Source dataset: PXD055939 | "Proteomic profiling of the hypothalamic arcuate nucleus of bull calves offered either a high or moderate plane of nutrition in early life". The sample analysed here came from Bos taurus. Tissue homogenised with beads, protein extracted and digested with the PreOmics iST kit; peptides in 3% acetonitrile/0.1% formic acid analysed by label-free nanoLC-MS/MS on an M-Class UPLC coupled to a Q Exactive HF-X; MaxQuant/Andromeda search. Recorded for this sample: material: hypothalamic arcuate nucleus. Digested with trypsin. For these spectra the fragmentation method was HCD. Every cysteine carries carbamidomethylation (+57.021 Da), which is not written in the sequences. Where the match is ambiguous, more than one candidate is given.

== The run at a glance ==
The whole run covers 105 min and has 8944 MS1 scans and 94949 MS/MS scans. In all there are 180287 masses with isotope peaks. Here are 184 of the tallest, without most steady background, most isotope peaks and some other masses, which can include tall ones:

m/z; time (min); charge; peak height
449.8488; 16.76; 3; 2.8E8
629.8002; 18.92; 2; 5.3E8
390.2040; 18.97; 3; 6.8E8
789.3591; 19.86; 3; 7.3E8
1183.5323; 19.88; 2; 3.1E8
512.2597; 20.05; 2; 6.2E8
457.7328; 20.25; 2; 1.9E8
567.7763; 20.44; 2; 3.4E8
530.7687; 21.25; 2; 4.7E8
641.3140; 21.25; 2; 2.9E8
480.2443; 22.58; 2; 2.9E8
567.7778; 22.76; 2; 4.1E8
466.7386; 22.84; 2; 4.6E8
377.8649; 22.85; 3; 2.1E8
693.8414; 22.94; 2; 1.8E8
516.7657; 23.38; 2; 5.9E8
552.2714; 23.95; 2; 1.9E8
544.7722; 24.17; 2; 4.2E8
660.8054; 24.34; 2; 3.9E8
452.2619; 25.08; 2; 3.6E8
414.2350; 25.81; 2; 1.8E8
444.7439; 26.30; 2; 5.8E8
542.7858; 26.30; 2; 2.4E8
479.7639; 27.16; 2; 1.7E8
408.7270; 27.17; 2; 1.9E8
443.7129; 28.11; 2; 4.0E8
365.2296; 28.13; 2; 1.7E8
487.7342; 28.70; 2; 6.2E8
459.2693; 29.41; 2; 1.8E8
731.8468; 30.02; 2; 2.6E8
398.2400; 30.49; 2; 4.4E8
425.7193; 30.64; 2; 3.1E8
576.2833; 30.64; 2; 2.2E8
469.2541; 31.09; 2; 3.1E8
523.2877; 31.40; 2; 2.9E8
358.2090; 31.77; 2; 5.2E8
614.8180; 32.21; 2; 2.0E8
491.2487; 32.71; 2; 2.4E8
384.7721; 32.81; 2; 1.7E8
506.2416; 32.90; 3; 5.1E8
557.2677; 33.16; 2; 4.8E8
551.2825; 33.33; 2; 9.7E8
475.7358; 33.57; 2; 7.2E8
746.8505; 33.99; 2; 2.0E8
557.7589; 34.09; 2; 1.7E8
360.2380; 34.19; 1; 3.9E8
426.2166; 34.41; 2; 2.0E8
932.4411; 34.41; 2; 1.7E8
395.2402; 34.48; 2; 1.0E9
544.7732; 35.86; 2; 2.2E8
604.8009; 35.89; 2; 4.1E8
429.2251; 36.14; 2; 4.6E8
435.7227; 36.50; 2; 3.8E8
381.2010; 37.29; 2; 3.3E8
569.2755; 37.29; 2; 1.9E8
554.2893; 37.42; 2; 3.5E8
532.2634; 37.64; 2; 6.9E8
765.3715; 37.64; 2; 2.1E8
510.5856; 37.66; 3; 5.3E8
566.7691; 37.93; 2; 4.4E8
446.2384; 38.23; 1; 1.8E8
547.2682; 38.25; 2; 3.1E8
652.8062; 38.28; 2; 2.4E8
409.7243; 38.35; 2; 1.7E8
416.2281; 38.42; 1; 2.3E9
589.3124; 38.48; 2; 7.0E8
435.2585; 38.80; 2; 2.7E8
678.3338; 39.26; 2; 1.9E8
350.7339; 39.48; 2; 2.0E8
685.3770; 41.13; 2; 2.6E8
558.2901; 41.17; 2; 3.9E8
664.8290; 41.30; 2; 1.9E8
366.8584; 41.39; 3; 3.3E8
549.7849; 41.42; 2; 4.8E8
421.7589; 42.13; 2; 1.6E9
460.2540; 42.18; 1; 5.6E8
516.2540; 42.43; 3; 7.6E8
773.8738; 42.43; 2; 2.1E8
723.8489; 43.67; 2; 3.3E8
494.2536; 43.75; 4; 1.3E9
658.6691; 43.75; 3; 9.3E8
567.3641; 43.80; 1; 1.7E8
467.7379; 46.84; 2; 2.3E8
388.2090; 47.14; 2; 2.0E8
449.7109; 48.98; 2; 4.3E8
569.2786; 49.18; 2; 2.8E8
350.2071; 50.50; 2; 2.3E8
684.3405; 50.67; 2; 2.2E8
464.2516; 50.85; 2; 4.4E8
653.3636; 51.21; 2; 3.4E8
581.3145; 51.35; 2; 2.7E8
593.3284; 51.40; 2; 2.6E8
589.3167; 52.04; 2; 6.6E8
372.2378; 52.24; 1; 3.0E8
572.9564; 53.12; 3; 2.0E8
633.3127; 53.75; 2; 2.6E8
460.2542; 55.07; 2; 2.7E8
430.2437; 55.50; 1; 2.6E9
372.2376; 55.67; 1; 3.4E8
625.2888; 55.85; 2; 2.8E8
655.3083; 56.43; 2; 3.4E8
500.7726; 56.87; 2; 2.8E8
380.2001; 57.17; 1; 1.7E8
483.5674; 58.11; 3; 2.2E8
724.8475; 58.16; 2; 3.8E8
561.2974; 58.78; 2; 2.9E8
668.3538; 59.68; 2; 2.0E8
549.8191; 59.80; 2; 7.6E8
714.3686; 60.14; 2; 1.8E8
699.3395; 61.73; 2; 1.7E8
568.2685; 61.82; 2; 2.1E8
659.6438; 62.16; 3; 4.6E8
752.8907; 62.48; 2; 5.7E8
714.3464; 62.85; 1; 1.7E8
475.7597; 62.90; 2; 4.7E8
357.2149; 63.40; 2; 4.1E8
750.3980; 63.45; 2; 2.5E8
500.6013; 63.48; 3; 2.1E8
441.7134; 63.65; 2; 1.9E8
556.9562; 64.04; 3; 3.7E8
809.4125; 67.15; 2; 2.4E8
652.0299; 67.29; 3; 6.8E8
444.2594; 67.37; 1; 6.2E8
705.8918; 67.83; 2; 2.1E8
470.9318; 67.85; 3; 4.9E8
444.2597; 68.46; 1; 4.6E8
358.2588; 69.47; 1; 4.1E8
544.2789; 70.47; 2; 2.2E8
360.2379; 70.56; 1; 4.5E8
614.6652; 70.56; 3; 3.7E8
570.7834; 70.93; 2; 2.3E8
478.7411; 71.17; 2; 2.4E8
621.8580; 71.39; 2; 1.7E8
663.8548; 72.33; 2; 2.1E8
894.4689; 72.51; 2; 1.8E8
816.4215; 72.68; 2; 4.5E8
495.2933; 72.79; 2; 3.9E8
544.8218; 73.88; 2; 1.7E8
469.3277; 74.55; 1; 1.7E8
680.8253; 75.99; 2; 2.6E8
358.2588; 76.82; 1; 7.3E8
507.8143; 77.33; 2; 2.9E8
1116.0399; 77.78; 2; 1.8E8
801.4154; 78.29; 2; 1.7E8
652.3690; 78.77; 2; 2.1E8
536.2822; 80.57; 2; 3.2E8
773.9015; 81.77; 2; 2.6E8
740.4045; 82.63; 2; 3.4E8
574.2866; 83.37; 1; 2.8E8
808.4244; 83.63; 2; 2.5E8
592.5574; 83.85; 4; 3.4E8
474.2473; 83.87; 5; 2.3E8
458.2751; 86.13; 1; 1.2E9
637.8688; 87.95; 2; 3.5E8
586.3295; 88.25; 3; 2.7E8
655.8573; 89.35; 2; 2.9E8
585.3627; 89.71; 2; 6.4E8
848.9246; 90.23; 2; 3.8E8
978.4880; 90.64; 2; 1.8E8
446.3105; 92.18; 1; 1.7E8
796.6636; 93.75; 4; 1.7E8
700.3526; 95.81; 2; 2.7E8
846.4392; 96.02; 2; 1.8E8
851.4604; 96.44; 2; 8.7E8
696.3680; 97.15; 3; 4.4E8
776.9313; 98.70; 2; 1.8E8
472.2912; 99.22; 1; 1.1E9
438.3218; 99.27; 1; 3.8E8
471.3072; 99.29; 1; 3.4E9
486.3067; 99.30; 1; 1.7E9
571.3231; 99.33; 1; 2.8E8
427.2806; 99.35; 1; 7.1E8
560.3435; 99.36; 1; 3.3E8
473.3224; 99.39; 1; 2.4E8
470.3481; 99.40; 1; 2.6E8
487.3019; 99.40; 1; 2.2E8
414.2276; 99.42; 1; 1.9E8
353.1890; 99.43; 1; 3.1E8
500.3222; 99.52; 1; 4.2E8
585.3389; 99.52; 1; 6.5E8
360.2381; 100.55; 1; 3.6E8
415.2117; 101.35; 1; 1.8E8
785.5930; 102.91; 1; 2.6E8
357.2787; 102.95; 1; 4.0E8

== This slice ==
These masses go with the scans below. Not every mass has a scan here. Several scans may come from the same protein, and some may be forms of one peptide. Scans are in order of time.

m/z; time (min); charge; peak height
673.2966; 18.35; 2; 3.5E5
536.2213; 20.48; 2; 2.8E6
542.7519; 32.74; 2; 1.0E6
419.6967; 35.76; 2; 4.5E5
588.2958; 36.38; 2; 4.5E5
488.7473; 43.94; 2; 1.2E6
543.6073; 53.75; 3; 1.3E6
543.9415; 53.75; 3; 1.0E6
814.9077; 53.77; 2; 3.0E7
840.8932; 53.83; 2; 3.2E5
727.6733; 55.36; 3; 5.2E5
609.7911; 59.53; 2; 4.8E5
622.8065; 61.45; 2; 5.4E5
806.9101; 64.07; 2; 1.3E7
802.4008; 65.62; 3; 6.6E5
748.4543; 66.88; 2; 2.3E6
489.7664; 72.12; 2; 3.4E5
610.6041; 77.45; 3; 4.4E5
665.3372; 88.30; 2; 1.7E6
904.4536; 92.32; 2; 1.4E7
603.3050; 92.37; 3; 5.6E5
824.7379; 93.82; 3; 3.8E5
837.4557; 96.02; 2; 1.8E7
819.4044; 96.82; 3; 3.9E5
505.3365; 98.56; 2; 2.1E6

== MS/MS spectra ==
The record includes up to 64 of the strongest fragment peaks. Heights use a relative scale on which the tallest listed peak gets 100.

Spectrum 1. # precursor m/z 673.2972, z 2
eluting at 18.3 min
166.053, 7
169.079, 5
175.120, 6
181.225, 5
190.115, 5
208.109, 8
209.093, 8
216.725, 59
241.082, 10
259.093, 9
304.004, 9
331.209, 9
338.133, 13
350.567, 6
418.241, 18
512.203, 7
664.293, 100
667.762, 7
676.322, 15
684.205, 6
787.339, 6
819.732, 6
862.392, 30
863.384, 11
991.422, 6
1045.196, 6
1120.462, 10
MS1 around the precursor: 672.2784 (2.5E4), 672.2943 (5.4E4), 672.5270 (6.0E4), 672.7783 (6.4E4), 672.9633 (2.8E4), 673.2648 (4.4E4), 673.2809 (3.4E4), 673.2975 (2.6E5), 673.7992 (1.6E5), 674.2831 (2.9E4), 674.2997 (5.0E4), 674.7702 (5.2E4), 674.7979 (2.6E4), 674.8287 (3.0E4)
ID: QPEEGEEESGVR (99%)
Annotation:
175.12,y1
208.11,b2-H2O
209.09,b2-NH3
241.08,int(EE-H2O)
259.09,int(EE)
331.21,y3
338.13,b3-NH3
418.24,y4
664.29,parent-H2O^2
676.32,y6
862.39,y8
991.42,y9
1120.46,y10

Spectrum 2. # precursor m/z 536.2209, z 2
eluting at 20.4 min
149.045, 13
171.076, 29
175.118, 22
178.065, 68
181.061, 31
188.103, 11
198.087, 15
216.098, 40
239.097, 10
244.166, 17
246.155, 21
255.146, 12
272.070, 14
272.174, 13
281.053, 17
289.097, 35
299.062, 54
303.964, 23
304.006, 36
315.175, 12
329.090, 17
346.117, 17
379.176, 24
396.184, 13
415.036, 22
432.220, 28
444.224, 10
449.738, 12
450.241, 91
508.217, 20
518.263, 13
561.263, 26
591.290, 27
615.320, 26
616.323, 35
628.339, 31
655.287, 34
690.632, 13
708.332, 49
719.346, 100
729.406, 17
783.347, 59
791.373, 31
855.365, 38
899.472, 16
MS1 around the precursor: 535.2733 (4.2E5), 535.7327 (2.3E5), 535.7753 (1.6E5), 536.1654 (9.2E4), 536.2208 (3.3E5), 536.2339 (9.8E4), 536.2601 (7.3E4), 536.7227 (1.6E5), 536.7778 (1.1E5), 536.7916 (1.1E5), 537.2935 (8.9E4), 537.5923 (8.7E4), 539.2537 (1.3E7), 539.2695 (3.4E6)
ID: CQGAFEGM[Oxidation]R (99%)
Annotation:
175.12,y1
272.07,b2-NH3
289.10,b2
315.18,y3-CH4SO
329.09,b3-NH3
346.12,b3
379.18,y3
508.22,y4
591.29,y5-CH4SO
655.29,y5
719.35,y7-CH4SO
783.35,y7
Looks chimeric with: SQM[Oxidation]FEGEAR, 2+, precursor 535.73. Ions: b2 216.10, y2 246.16, y4 432.22, y5 561.26, y6 708.33, y7 855.37

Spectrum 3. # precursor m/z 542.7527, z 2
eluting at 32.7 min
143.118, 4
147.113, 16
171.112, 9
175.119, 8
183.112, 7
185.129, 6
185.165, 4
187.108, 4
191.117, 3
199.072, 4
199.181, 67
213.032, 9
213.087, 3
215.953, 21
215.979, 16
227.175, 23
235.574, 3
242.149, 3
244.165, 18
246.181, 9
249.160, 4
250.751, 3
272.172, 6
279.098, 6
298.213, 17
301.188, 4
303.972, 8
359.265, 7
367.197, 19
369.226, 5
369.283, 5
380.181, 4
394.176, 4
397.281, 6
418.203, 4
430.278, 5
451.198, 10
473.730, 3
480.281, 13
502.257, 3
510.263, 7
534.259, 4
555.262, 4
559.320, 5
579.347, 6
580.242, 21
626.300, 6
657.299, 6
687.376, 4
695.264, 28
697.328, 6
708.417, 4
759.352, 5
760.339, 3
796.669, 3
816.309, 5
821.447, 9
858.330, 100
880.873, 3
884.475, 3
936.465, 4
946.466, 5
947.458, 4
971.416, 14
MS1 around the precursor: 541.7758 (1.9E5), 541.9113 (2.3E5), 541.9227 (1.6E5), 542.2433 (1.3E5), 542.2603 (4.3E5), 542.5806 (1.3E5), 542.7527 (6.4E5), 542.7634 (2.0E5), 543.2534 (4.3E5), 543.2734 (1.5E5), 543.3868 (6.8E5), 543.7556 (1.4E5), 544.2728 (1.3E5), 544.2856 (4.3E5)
ID: LLYDEGCSK (99%)
Annotation:
147.11,y1
199.18,a2
227.18,b2
279.10,int(YD)
394.18,y3
451.20,y4
580.24,y5
695.26,y6
858.33,y7
971.42,y8

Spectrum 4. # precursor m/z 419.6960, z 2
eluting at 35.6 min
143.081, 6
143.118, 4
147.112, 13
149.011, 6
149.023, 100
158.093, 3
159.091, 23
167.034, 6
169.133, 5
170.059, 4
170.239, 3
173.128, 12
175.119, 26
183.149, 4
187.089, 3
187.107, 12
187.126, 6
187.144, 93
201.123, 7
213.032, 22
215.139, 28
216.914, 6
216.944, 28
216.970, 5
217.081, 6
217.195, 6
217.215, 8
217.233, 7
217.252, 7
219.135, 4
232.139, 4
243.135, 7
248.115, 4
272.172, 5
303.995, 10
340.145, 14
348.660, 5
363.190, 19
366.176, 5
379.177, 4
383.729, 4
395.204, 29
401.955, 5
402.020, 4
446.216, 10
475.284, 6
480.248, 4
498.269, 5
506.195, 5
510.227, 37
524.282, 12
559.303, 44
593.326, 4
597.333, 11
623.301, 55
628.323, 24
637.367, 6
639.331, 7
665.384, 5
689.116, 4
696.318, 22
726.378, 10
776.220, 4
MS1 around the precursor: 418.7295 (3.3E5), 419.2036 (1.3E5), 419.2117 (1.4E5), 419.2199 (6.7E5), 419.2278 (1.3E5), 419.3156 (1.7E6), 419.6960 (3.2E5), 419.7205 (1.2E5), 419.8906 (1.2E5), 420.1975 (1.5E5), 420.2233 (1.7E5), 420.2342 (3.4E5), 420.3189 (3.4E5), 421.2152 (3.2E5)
ID: AAWDYGR (99%)
Annotation:
143.08,b2
158.09,y1-NH3
159.09,immonium W
175.12,y1
232.14,y2
340.15,y5-NH3^2
348.66,y5^2
395.20,y3
510.23,y4
696.32,y5

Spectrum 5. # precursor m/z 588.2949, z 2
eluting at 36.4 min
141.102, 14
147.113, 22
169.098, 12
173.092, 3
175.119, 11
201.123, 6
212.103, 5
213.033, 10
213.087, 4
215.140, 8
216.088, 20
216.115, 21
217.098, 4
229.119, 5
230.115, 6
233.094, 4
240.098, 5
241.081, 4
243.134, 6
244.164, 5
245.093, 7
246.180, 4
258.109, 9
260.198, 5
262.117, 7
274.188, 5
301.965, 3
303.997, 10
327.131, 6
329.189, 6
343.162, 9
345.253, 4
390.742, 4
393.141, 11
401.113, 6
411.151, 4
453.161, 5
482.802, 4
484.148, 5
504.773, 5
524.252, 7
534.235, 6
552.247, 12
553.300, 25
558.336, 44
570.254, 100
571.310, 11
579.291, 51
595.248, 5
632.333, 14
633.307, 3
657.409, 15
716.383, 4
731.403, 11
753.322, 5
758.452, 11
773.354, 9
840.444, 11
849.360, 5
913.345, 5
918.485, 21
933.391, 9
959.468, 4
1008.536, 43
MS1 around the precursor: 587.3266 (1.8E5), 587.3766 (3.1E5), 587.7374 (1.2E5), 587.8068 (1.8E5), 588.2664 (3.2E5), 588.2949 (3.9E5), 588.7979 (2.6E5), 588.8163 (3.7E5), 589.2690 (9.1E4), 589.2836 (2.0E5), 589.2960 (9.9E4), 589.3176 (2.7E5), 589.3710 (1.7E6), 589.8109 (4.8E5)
ID: QECTVGNIVR (99%)
Annotation:
175.12,y1
230.12,a2
240.10,b2-H2O
241.08,b2-NH3
258.11,b2
274.19,y2
401.11,b3-NH3
558.34,y5
579.29,parent-H2O^2
657.41,y6
758.45,y7
918.49,y8

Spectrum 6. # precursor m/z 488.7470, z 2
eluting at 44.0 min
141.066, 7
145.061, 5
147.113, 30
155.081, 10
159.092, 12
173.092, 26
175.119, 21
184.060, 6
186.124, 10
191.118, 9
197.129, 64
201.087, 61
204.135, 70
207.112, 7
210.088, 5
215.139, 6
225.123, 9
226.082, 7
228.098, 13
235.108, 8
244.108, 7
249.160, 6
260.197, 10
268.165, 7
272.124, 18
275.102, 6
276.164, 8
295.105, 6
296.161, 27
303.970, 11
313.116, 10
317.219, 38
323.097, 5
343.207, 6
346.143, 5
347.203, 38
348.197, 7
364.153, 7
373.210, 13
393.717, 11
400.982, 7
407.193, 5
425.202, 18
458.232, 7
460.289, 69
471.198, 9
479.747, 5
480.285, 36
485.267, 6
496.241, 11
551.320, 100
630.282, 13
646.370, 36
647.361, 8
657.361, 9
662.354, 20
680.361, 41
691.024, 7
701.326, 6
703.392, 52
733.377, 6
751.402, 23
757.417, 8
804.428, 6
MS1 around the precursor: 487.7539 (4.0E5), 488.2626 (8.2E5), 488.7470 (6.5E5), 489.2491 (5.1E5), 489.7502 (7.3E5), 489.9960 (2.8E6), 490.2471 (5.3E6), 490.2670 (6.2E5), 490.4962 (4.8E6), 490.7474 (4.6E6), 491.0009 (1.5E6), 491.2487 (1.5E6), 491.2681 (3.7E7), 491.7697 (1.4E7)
ID: DGTGWIATR (99%)
Annotation:
145.06,a2
159.09,immonium W
175.12,y1
276.16,y2
313.12,b4-H2O
347.20,y3
393.72,y7-H2O^2
460.29,y4
479.75,parent-H2O^2
630.28,b6
646.37,y5
701.33,b7
703.39,y6
804.43,y7

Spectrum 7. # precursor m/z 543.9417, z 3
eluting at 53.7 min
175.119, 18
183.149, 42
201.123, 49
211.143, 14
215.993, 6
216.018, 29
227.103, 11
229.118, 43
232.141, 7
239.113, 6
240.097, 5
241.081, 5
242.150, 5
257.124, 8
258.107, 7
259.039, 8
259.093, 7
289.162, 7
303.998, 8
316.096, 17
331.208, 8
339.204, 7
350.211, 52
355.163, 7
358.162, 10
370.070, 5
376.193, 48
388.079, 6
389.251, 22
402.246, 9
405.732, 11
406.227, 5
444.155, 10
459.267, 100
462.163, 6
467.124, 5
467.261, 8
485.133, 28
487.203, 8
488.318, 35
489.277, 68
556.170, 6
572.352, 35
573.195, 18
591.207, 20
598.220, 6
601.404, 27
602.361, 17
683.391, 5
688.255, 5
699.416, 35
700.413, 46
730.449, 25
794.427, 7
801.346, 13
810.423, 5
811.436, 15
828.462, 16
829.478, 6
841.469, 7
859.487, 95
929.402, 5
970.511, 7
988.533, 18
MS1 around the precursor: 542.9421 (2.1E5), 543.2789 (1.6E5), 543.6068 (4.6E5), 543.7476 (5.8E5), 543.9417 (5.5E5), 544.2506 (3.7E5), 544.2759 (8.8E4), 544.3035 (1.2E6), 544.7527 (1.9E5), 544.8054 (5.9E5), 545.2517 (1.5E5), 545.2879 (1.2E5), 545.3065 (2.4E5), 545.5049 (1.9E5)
ID: EGM[Oxidation]QEPIQQLGAVGR selected as M+1 (99%)
Annotation:
175.12,y1
232.14,y2
242.15,int(LGA)
316.10,b3-H2O
331.21,y3
339.20,int(PIQ)
355.16,int(QEP)
402.25,y4
406.23,y8-NH3^2
444.16,b4-H2O
459.27,y5
462.16,b4
467.26,int(PIQQ)
572.35,y6
573.20,b5-H2O
591.21,b5
688.26,b6
700.41,y7
801.35,b7
811.44,y8-NH3
828.46,y8
929.40,b8

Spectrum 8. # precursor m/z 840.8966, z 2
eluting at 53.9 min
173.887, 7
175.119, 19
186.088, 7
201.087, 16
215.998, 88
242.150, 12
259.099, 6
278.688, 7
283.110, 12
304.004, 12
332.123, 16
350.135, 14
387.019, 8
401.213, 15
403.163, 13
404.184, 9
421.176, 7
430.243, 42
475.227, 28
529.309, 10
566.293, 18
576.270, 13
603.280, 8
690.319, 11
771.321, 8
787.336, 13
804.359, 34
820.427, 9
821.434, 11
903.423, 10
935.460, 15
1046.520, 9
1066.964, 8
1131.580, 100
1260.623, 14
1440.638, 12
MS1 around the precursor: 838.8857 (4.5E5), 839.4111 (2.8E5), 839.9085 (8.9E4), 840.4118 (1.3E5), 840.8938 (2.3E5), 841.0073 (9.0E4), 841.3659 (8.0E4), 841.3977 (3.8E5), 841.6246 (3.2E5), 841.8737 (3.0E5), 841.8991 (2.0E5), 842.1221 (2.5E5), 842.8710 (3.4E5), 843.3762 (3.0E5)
ID: EGYAEPVDYQVPTGR (99%)
Annotation:
175.12,y1
201.09,int(AE)
332.12,b3-H2O
350.14,b3
403.16,b4-H2O
421.18,b4
430.24,y4
529.31,y5
566.29,y10^2
603.28,int(PVDYQ)
820.43,y7
935.46,y8
1131.58,y10
1260.62,y11

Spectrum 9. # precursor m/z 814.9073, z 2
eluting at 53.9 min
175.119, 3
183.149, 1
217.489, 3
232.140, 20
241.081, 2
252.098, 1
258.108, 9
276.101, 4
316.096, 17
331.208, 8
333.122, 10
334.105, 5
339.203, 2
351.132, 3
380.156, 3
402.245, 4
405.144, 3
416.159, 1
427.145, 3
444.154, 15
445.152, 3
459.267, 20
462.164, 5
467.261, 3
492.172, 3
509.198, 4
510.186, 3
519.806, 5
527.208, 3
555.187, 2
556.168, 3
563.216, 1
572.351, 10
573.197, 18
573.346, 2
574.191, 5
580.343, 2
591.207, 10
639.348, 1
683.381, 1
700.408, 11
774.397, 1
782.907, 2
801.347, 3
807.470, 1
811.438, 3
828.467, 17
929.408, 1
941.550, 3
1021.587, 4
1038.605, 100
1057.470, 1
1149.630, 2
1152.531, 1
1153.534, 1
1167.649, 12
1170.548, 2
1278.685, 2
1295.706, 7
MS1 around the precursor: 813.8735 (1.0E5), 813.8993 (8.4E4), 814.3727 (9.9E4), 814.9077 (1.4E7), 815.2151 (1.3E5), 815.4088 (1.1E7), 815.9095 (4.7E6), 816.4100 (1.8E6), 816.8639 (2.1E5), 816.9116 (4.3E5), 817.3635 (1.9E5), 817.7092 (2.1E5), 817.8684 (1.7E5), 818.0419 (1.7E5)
ID: EGM[Oxidation]QEPIQQLGAVGR (99%)
Annotation:
175.12,y1
232.14,y2
258.11,int(QE)
276.10,int(M[Oxidation]Q)
316.10,b3-H2O
331.21,y3
333.12,int(GM[Oxidation]Q)
334.11,b3
339.20,int(PIQ)
402.25,y4
405.14,int(M[Oxidation]QE)
444.15,b4-H2O
459.27,y5
462.16,b4
467.26,int(PIQQ)
519.81,y10^2
527.21,b5-CH4SO
563.22,a5
572.35,y6
573.20,b5-H2O
580.34,int(PIQQL)
591.21,b5
639.35,y12-H2O^2
683.38,y7-NH3
700.41,y7
782.91,parent-CH4SO^2
801.35,b7
811.44,y8-NH3
828.47,y8
929.41,b8
941.55,y9
1021.59,y10-NH3
1038.61,y10
1057.47,b9
1149.63,y11-H2O
1152.53,b10-H2O
1153.53,b10-H2O+i
1167.65,y11
1170.55,b10
1278.69,y12-NH3
1295.71,y12

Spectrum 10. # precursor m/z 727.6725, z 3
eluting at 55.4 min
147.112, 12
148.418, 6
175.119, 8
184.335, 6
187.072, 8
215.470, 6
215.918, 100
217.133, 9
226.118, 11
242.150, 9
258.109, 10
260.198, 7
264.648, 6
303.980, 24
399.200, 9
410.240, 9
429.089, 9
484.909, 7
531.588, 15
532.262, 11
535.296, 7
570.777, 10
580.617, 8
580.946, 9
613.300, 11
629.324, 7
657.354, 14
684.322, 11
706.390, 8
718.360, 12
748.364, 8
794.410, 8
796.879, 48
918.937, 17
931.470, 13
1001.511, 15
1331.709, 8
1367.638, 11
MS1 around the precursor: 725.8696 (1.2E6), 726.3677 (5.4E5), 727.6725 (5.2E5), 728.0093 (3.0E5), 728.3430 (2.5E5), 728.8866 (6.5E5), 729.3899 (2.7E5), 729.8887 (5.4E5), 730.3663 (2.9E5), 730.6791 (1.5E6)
ID: ADASPFPGAPMPSASHGPETTR (90%)
Annotation:
175.12,y1
187.07,b2
226.12,int(PGA)
258.11,b3
399.20,y7^2
684.32,y13^2
796.88,y16^2
918.94,y18^2
1367.64,y13

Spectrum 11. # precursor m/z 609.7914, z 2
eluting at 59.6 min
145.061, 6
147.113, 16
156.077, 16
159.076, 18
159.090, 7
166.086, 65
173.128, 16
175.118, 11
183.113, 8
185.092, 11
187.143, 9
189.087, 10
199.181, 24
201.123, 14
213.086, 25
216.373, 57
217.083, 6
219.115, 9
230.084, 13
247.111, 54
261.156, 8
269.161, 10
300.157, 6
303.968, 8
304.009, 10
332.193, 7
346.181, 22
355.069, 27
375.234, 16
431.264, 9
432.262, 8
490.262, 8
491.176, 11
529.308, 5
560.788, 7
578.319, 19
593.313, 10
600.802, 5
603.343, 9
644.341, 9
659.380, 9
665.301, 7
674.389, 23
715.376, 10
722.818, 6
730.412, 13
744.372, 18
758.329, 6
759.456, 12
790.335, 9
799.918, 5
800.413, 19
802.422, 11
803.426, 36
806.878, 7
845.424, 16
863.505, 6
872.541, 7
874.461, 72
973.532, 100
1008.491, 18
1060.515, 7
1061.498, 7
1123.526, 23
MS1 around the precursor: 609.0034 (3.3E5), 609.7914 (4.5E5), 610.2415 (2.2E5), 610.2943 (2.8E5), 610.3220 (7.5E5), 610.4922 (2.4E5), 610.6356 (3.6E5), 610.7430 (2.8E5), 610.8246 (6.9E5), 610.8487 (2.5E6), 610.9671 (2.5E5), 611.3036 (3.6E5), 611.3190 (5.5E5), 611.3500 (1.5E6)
ID: SASGNSADFLLH (90%)
Annotation:
156.08,y1
159.08,b2
269.16,y2
529.31,y4
644.34,y5
715.38,y6
1060.52,y10

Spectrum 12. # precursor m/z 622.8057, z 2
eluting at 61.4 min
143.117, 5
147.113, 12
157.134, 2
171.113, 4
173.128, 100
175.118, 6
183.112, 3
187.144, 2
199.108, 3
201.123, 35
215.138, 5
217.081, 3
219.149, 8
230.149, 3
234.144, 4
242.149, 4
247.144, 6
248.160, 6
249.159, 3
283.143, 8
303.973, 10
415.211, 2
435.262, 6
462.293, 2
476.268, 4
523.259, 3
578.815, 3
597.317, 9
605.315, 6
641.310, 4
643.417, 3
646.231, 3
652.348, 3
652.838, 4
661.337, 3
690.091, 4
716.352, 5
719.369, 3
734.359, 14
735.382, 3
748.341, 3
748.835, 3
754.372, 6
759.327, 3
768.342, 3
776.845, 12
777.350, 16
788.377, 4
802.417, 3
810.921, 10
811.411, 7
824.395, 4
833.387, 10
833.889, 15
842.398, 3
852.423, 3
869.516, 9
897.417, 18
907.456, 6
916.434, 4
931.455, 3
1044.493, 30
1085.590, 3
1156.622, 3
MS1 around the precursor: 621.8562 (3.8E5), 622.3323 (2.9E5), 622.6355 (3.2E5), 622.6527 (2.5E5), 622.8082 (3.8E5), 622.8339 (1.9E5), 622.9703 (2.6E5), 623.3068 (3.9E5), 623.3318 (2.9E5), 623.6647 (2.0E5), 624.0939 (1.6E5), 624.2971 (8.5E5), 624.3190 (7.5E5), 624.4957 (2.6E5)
ID: SIFYEEELSK (99%)
Annotation:
147.11,y1
173.13,a2
183.11,b2-H2O
201.12,b2
234.14,y2
476.27,y4
605.32,y5
716.35,y6-H2O
734.36,y6
897.42,y7
1044.49,y8

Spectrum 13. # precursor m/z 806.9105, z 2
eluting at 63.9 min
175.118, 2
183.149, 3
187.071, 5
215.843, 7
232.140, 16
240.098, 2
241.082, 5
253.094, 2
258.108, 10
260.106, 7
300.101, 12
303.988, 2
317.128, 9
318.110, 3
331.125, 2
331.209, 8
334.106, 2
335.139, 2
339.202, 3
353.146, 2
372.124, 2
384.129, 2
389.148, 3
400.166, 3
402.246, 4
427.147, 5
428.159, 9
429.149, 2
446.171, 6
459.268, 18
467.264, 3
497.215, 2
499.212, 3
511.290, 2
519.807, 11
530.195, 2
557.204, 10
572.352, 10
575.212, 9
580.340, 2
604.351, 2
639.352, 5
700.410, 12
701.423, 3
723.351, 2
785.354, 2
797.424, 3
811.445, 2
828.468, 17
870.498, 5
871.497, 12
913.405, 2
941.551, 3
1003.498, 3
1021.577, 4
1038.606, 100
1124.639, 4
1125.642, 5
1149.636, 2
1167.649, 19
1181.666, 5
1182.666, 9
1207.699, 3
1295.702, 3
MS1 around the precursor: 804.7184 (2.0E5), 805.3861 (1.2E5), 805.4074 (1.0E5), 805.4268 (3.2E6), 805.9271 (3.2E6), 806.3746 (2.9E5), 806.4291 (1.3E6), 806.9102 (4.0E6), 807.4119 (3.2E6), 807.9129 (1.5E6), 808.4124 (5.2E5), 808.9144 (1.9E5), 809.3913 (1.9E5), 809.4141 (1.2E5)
Against scan 9, the neutral mass is about 15.99 Da lighter. Shared peaks include that scan's y6, y7, y8, y9, y10, y10^2, y11 and y12. Moved by the same mass: that scan's b3 to 318.11, b4 to 446.17, b5 to 575.21, b7 to 785.35, b8 to 913.41.
ID: EGMQEPIQQLGAVGR (99%)
Annotation:
175.12,y1
187.07,b2
232.14,y2
240.10,int(QE-H2O)
258.11,int(QE)
260.11,int(MQ)
300.10,b3-H2O
317.13,int(GMQ)
318.11,b3
331.21,y3
339.20,int(PIQ)
389.15,int(MQE)
402.25,y4
428.16,b4-H2O
446.17,b4
459.27,y5
467.26,int(PIQQ)
511.29,y10-NH3^2
519.81,y10^2
557.20,b5-H2O
572.35,y6
575.21,b5
639.35,y12-H2O^2
700.41,y7
785.35,b7
811.45,y8-NH3
828.47,y8
913.41,b8
941.55,y9
1021.58,y10-NH3
1038.61,y10
1149.64,y11-H2O
1167.65,y11
1295.70,y12

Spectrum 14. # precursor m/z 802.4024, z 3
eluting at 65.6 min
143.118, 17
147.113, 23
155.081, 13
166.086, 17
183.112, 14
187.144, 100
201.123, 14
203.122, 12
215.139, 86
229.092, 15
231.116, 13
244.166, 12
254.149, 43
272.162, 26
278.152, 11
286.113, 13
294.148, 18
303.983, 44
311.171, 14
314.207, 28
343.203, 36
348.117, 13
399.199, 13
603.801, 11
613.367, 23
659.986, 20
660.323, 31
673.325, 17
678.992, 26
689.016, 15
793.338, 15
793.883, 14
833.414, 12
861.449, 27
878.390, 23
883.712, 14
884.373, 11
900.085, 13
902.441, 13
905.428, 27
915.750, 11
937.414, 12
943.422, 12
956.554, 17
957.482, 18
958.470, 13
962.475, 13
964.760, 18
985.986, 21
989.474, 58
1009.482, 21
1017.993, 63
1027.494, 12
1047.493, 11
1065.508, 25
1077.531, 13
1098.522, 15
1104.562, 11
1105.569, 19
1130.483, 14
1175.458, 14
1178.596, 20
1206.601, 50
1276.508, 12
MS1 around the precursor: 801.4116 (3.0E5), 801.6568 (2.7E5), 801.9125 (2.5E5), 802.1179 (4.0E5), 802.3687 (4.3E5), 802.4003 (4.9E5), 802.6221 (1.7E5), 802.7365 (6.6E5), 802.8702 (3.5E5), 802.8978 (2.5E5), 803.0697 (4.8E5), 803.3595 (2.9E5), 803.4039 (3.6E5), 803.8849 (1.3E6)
ID: LSAVGPAGSGGPNLEALDM[Oxidation]TAHPAR (90%)
Annotation:
183.11,b2-H2O
201.12,b2
244.17,a3
254.15,b3-H2O
272.16,b3
343.20,y3
833.41,y16^2
905.43,y18^2
985.99,y21-CH4SO^2
989.47,y20^2
1009.48,y9-H2O
1017.99,y21^2
1027.49,y9
1098.52,y10
1178.60,b14

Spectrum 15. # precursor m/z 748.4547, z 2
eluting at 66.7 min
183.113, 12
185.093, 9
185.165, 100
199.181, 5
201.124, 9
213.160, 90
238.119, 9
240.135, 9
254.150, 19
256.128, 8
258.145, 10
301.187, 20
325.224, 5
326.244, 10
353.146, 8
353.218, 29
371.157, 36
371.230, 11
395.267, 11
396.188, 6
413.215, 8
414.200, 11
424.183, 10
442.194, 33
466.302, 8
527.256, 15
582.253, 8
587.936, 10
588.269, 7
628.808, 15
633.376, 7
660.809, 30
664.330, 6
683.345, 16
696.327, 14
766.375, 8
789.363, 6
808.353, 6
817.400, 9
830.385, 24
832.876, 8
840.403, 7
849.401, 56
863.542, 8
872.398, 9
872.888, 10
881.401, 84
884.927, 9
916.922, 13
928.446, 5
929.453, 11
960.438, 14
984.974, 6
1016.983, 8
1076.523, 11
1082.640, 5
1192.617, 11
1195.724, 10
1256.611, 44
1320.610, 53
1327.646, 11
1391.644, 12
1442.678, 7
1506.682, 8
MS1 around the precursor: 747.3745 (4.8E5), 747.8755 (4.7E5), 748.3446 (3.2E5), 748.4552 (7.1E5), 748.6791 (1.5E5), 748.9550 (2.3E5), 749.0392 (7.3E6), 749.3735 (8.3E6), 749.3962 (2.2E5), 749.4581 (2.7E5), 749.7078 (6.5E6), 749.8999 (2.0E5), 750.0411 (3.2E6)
ID: unassigned

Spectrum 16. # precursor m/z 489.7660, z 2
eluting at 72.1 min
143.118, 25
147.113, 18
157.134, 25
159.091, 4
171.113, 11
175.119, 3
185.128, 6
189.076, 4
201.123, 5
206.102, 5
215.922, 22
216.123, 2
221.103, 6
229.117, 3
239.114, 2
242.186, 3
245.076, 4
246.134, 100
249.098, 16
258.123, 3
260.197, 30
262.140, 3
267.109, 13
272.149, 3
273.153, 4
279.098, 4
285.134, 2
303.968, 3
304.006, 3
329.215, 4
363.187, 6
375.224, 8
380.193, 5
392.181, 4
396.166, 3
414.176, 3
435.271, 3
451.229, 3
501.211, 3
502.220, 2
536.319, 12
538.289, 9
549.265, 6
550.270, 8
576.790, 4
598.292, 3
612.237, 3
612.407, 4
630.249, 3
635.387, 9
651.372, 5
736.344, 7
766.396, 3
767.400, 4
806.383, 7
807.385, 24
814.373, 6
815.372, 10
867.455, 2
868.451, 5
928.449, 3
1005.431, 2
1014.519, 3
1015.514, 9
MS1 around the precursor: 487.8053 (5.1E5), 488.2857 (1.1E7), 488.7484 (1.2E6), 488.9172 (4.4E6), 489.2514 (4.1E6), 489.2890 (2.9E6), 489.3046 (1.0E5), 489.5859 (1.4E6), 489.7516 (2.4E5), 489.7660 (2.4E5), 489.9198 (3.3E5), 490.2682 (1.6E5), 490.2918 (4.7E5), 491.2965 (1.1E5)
ID: EDVVTLFR (90%)
Annotation:
175.12,y1
245.08,b2
435.27,y3
536.32,y4
635.39,y5

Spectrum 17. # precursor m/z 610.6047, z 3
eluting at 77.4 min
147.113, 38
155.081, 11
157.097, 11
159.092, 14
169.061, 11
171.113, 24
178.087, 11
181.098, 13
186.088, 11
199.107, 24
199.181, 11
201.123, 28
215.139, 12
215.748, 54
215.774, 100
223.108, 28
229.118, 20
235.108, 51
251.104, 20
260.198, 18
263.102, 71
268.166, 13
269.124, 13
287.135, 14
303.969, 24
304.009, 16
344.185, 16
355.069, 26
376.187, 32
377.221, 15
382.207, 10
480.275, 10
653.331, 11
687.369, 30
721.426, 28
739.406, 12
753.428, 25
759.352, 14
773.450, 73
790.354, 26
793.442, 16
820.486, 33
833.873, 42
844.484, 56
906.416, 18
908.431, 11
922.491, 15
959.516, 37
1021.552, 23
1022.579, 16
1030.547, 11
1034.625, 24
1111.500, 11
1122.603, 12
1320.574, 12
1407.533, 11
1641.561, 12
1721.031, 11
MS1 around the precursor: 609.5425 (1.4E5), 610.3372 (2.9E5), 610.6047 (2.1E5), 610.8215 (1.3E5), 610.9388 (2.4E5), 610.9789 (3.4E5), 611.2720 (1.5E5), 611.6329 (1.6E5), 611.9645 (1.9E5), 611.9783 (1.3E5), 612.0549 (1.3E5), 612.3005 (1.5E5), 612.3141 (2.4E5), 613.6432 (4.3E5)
ID: YSCCYHPDWTSLIK (90%)
Annotation:
147.11,y1
159.09,immonium W
223.11,a2
251.10,b2
260.20,y2
790.35,y12^2
833.87,y13^2
959.52,y8

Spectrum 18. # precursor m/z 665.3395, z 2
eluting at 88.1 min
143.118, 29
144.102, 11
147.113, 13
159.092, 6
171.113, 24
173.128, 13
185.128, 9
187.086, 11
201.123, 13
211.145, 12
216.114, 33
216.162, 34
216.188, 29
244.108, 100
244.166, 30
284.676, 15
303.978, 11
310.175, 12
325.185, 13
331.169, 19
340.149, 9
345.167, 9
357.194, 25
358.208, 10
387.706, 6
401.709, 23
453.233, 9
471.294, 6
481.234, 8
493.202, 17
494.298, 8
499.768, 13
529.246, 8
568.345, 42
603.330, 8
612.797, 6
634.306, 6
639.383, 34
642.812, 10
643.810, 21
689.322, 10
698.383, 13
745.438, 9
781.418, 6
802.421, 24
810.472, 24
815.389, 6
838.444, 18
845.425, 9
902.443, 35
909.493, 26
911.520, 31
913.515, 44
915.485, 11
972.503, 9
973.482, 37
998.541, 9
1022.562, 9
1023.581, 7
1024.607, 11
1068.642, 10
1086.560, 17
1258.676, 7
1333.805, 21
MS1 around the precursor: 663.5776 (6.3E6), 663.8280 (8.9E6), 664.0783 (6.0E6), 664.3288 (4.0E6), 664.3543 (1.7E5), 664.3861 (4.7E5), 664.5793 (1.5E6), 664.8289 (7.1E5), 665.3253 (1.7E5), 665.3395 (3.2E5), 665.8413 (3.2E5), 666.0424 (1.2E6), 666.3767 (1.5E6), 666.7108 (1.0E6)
ID: GWLAGM[Oxidation]GFALYK (99%)
Annotation:
147.11,y1
159.09,immonium W
216.11,a2
244.11,b2
310.18,y2
357.19,b3
494.30,y4
698.38,y6
838.44,y8-CH4SO
845.43,y7
902.44,y8
973.48,y9
1022.56,y10-CH4SO
1086.56,y10

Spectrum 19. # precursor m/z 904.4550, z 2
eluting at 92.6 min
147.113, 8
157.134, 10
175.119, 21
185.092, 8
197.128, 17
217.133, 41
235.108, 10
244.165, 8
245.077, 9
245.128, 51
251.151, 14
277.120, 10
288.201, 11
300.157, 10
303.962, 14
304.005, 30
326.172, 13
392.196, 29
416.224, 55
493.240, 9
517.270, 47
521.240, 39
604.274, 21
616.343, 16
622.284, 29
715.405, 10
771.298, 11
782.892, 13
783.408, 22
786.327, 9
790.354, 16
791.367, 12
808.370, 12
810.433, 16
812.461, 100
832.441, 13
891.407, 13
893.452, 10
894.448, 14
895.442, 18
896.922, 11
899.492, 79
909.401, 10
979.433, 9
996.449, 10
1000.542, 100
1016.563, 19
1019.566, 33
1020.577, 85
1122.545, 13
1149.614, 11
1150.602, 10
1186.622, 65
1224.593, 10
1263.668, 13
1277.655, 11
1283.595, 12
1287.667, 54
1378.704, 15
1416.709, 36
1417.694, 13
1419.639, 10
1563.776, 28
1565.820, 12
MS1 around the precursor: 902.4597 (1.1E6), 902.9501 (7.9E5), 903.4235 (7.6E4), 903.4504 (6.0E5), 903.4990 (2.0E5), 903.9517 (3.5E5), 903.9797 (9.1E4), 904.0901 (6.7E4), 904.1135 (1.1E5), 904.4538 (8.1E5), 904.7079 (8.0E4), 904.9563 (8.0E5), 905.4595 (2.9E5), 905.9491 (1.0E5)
ID: PFFETWTSPVVTPGSR (99%)
Annotation:
175.12,y1
185.09,int(SP)
197.13,int(PV)
217.13,a2
245.13,b2
277.12,int(FE)
392.20,b3
416.22,y4
493.24,a4
517.27,y5
521.24,b4
604.27,b5-H2O
616.34,y6
622.28,b5
715.41,y7
790.35,b6-H2O
808.37,b6
812.46,y8
891.41,b7-H2O
895.44,parent-H2O^2
899.49,y9
996.45,b8
1000.54,y10
1186.62,y11
1287.67,y12
1416.71,y13
1563.78,y14

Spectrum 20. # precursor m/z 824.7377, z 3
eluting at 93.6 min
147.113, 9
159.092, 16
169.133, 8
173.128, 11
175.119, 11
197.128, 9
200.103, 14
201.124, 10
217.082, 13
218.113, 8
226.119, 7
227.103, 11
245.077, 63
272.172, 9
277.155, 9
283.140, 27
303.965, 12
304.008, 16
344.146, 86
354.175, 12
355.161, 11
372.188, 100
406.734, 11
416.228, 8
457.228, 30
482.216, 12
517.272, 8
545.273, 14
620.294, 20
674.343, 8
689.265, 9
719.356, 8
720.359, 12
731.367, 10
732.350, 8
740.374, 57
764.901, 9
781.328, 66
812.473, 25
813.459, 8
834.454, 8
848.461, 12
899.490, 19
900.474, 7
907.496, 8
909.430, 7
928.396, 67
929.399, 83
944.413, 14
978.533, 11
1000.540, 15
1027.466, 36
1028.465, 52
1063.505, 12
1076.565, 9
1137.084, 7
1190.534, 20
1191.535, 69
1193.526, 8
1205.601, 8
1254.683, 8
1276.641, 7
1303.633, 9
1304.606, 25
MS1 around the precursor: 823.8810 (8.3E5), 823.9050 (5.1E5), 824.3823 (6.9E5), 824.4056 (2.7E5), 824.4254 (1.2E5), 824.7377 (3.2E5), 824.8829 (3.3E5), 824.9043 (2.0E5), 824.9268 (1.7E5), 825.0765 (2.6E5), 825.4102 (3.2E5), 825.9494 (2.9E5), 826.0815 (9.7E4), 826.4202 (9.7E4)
Compared with scan 19, this peptide measures about 664.30 Da heavier. Recurring here: that scan's y1, y4, y5, y8, y9 and y10.
ID: EM[Oxidation]YPKPFFETWTSPVVTPGSR (90%)
Annotation:
159.09,immonium W
175.12,y1
200.10,y4-NH3^2
406.73,y8^2
416.23,y4
517.27,y5
812.47,y8
899.49,y9
1000.54,y10

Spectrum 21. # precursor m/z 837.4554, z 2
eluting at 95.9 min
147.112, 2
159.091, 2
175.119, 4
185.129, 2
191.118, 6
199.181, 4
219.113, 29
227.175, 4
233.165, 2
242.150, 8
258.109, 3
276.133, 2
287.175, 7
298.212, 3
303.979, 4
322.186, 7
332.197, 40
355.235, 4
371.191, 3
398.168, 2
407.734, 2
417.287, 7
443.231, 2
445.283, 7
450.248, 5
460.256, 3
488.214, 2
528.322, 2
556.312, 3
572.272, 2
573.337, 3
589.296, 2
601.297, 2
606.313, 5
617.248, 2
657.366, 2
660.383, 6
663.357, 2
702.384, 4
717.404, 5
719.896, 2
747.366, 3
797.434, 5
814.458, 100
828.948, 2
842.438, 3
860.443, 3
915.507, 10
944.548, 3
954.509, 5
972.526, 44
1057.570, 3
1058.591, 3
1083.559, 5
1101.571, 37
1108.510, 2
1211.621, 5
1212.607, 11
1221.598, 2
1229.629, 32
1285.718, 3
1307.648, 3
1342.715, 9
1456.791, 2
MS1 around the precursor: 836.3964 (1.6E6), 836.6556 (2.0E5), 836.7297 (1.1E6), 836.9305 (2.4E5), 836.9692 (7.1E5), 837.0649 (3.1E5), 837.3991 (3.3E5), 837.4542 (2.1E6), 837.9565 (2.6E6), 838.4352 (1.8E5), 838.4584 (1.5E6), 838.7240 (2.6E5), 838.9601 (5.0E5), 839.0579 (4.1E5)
ID: FALLQEGTPGPLQFR (99%)
Annotation:
175.12,y1
185.13,int(AL)
191.12,a2
199.18,int(LL-CO)
219.11,b2
227.18,int(LL)
242.15,int(LQ)
258.11,int(QE)
276.13,int(QF)
298.21,int(ALL)
322.19,y2
332.20,b3
355.24,int(LLQ)
371.19,int(LQE)
407.73,y7^2
417.29,a4
445.28,b4
450.25,y3
556.31,b5-NH3
573.34,b5
606.31,y11-H2O^2
660.38,y5
702.38,b6
717.40,y6
719.90,y13-NH3^2
797.43,y7-NH3
814.46,y7
828.95,parent-NH3^2
842.44,b8-H2O
860.44,b8
915.51,y8
954.51,y9-H2O
972.53,y9
1083.56,y10-H2O
1101.57,y10
1211.62,y11-H2O
1212.61,y11-NH3
1229.63,y11
1342.72,y12

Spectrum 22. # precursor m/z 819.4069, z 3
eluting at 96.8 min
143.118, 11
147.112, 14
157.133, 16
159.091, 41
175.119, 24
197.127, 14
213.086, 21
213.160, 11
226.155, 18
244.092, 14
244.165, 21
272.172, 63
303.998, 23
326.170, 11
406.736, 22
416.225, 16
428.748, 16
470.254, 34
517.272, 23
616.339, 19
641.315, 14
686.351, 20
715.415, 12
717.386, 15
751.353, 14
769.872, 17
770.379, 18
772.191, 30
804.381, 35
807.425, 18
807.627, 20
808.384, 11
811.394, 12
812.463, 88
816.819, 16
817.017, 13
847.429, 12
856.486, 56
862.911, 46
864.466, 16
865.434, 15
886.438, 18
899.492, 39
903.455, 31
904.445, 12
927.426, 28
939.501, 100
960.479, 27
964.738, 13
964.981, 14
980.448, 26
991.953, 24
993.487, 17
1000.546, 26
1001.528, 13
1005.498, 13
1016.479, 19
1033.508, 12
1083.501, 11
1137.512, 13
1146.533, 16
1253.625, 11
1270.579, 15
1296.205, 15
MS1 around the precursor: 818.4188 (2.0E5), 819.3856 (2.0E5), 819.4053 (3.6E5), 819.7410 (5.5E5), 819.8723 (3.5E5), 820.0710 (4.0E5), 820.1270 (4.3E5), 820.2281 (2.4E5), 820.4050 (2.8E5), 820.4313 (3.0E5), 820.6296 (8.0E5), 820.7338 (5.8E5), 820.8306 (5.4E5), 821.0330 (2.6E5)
Compared with scan 20, this peptide measures about 15.99 Da lighter. The peaks in common include that scan's y1, y4, y5, y8, y8^2, y9 and y10.
ID: EMYPKPFFETWTSPVVTPGSR (99%)
Annotation:
159.09,immonium W
175.12,y1
406.74,y8^2
416.23,y4
517.27,y5
616.34,y6
715.42,y7
812.46,y8
899.49,y9
904.45,y16^2
1000.55,y10
1270.58,b10

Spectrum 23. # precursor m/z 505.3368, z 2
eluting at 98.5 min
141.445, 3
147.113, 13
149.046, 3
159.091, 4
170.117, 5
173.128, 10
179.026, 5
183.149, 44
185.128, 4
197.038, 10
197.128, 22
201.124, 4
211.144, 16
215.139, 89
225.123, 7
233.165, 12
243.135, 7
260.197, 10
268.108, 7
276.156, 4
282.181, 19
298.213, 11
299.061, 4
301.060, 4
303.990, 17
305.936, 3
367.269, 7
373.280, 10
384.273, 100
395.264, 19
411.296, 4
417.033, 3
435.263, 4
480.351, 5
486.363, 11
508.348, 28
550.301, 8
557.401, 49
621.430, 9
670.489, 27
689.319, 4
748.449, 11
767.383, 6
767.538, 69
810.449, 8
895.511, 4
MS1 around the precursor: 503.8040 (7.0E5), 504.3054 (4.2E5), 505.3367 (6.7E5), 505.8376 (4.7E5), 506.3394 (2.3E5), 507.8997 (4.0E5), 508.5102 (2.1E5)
ID: EIPIAILLK (99%)
Annotation:
147.11,y1
183.15,int(IP-CO)
185.13,int(IA)
211.14,int(IP)
215.14,a2
225.12,b2-H2O
243.14,b2
260.20,y2
282.18,int(PIA)
298.21,int(IAI)
373.28,y3
384.27,y7^2
395.26,int(IPIA)
411.30,int(IAIL)
435.26,b4-H2O
486.36,y4
508.35,int(PIAIL)
557.40,y5
621.43,int(PIAILL)
670.49,y6
767.54,y7

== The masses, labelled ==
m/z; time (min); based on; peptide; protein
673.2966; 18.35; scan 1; QPEEGEEESGVR; TMEM63C
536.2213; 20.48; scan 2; CQGAFEGM[Oxidation]R; IGSF1
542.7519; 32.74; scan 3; LLYDEGCSK; PSMG2
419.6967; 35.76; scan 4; AAWDYGR; TMEM63C
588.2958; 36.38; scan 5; QECTVGNIVR; IGSF1
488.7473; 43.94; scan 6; DGTGWIATR; IGSF1
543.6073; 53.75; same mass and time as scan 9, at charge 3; EGM[Oxidation]QEPIQQLGAVGR; IGSF1
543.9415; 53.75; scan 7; EGM[Oxidation]QEPIQQLGAVGR selected as M+1; IGSF1
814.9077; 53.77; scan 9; EGM[Oxidation]QEPIQQLGAVGR; IGSF1
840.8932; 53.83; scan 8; EGYAEPVDYQVPTGR; IGSF1
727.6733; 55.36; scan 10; ADASPFPGAPMPSASHGPETTR; SEC16A
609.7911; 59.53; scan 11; SASGNSADFLLH; IGSF1
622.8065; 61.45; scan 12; SIFYEEELSK; CDC42BPA
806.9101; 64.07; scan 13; EGMQEPIQQLGAVGR; IGSF1
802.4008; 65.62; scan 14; LSAVGPAGSGGPNLEALDM[Oxidation]TAHPAR; SEC16A
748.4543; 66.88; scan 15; unassigned; -
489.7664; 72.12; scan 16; EDVVTLFR; TTC39B
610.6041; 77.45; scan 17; YSCCYHPDWTSLIK; IGSF1
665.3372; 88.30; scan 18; GWLAGM[Oxidation]GFALYK; IGSF1
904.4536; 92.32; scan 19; PFFETWTSPVVTPGSR; IGSF1
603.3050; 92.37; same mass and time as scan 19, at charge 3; PFFETWTSPVVTPGSR; IGSF1
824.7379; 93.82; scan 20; EM[Oxidation]YPKPFFETWTSPVVTPGSR; IGSF1
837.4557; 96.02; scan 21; FALLQEGTPGPLQFR; IGSF1
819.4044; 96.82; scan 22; EMYPKPFFETWTSPVVTPGSR; IGSF1
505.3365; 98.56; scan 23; EIPIAILLK; PSMG2

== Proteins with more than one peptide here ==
- Scans 1 and 4: 2 peptides of Transmembrane protein 63C (TMEM63C, F1N285). These scans cover residues 62-68 and 769-780 of its 804 residues.
- Scans 2, 5, 6, 7, 8, 9, 11, 13, 17, 18, 19, 20, 21 and 22: 11 peptides of Immunoglobulin superfamily member 1 (IGSF1, A0AAA9SNC4). These scans cover residues 208-222, 669-677, 747-773, 816-836, 937-972, 1078-1091 and 1297-1306 of its 1378 residues.
- Scans 3 and 23: 2 peptides of Proteasome assembly chaperone 2 (PSMG2, Q2NL24). These scans cover residues 189-206 of its 264 residues.
- Scans 10 and 14: 2 peptides of Protein transport protein sec16 (SEC16A, F1N6K7). These scans cover residues 119-140 and 496-520 of its 2328 residues.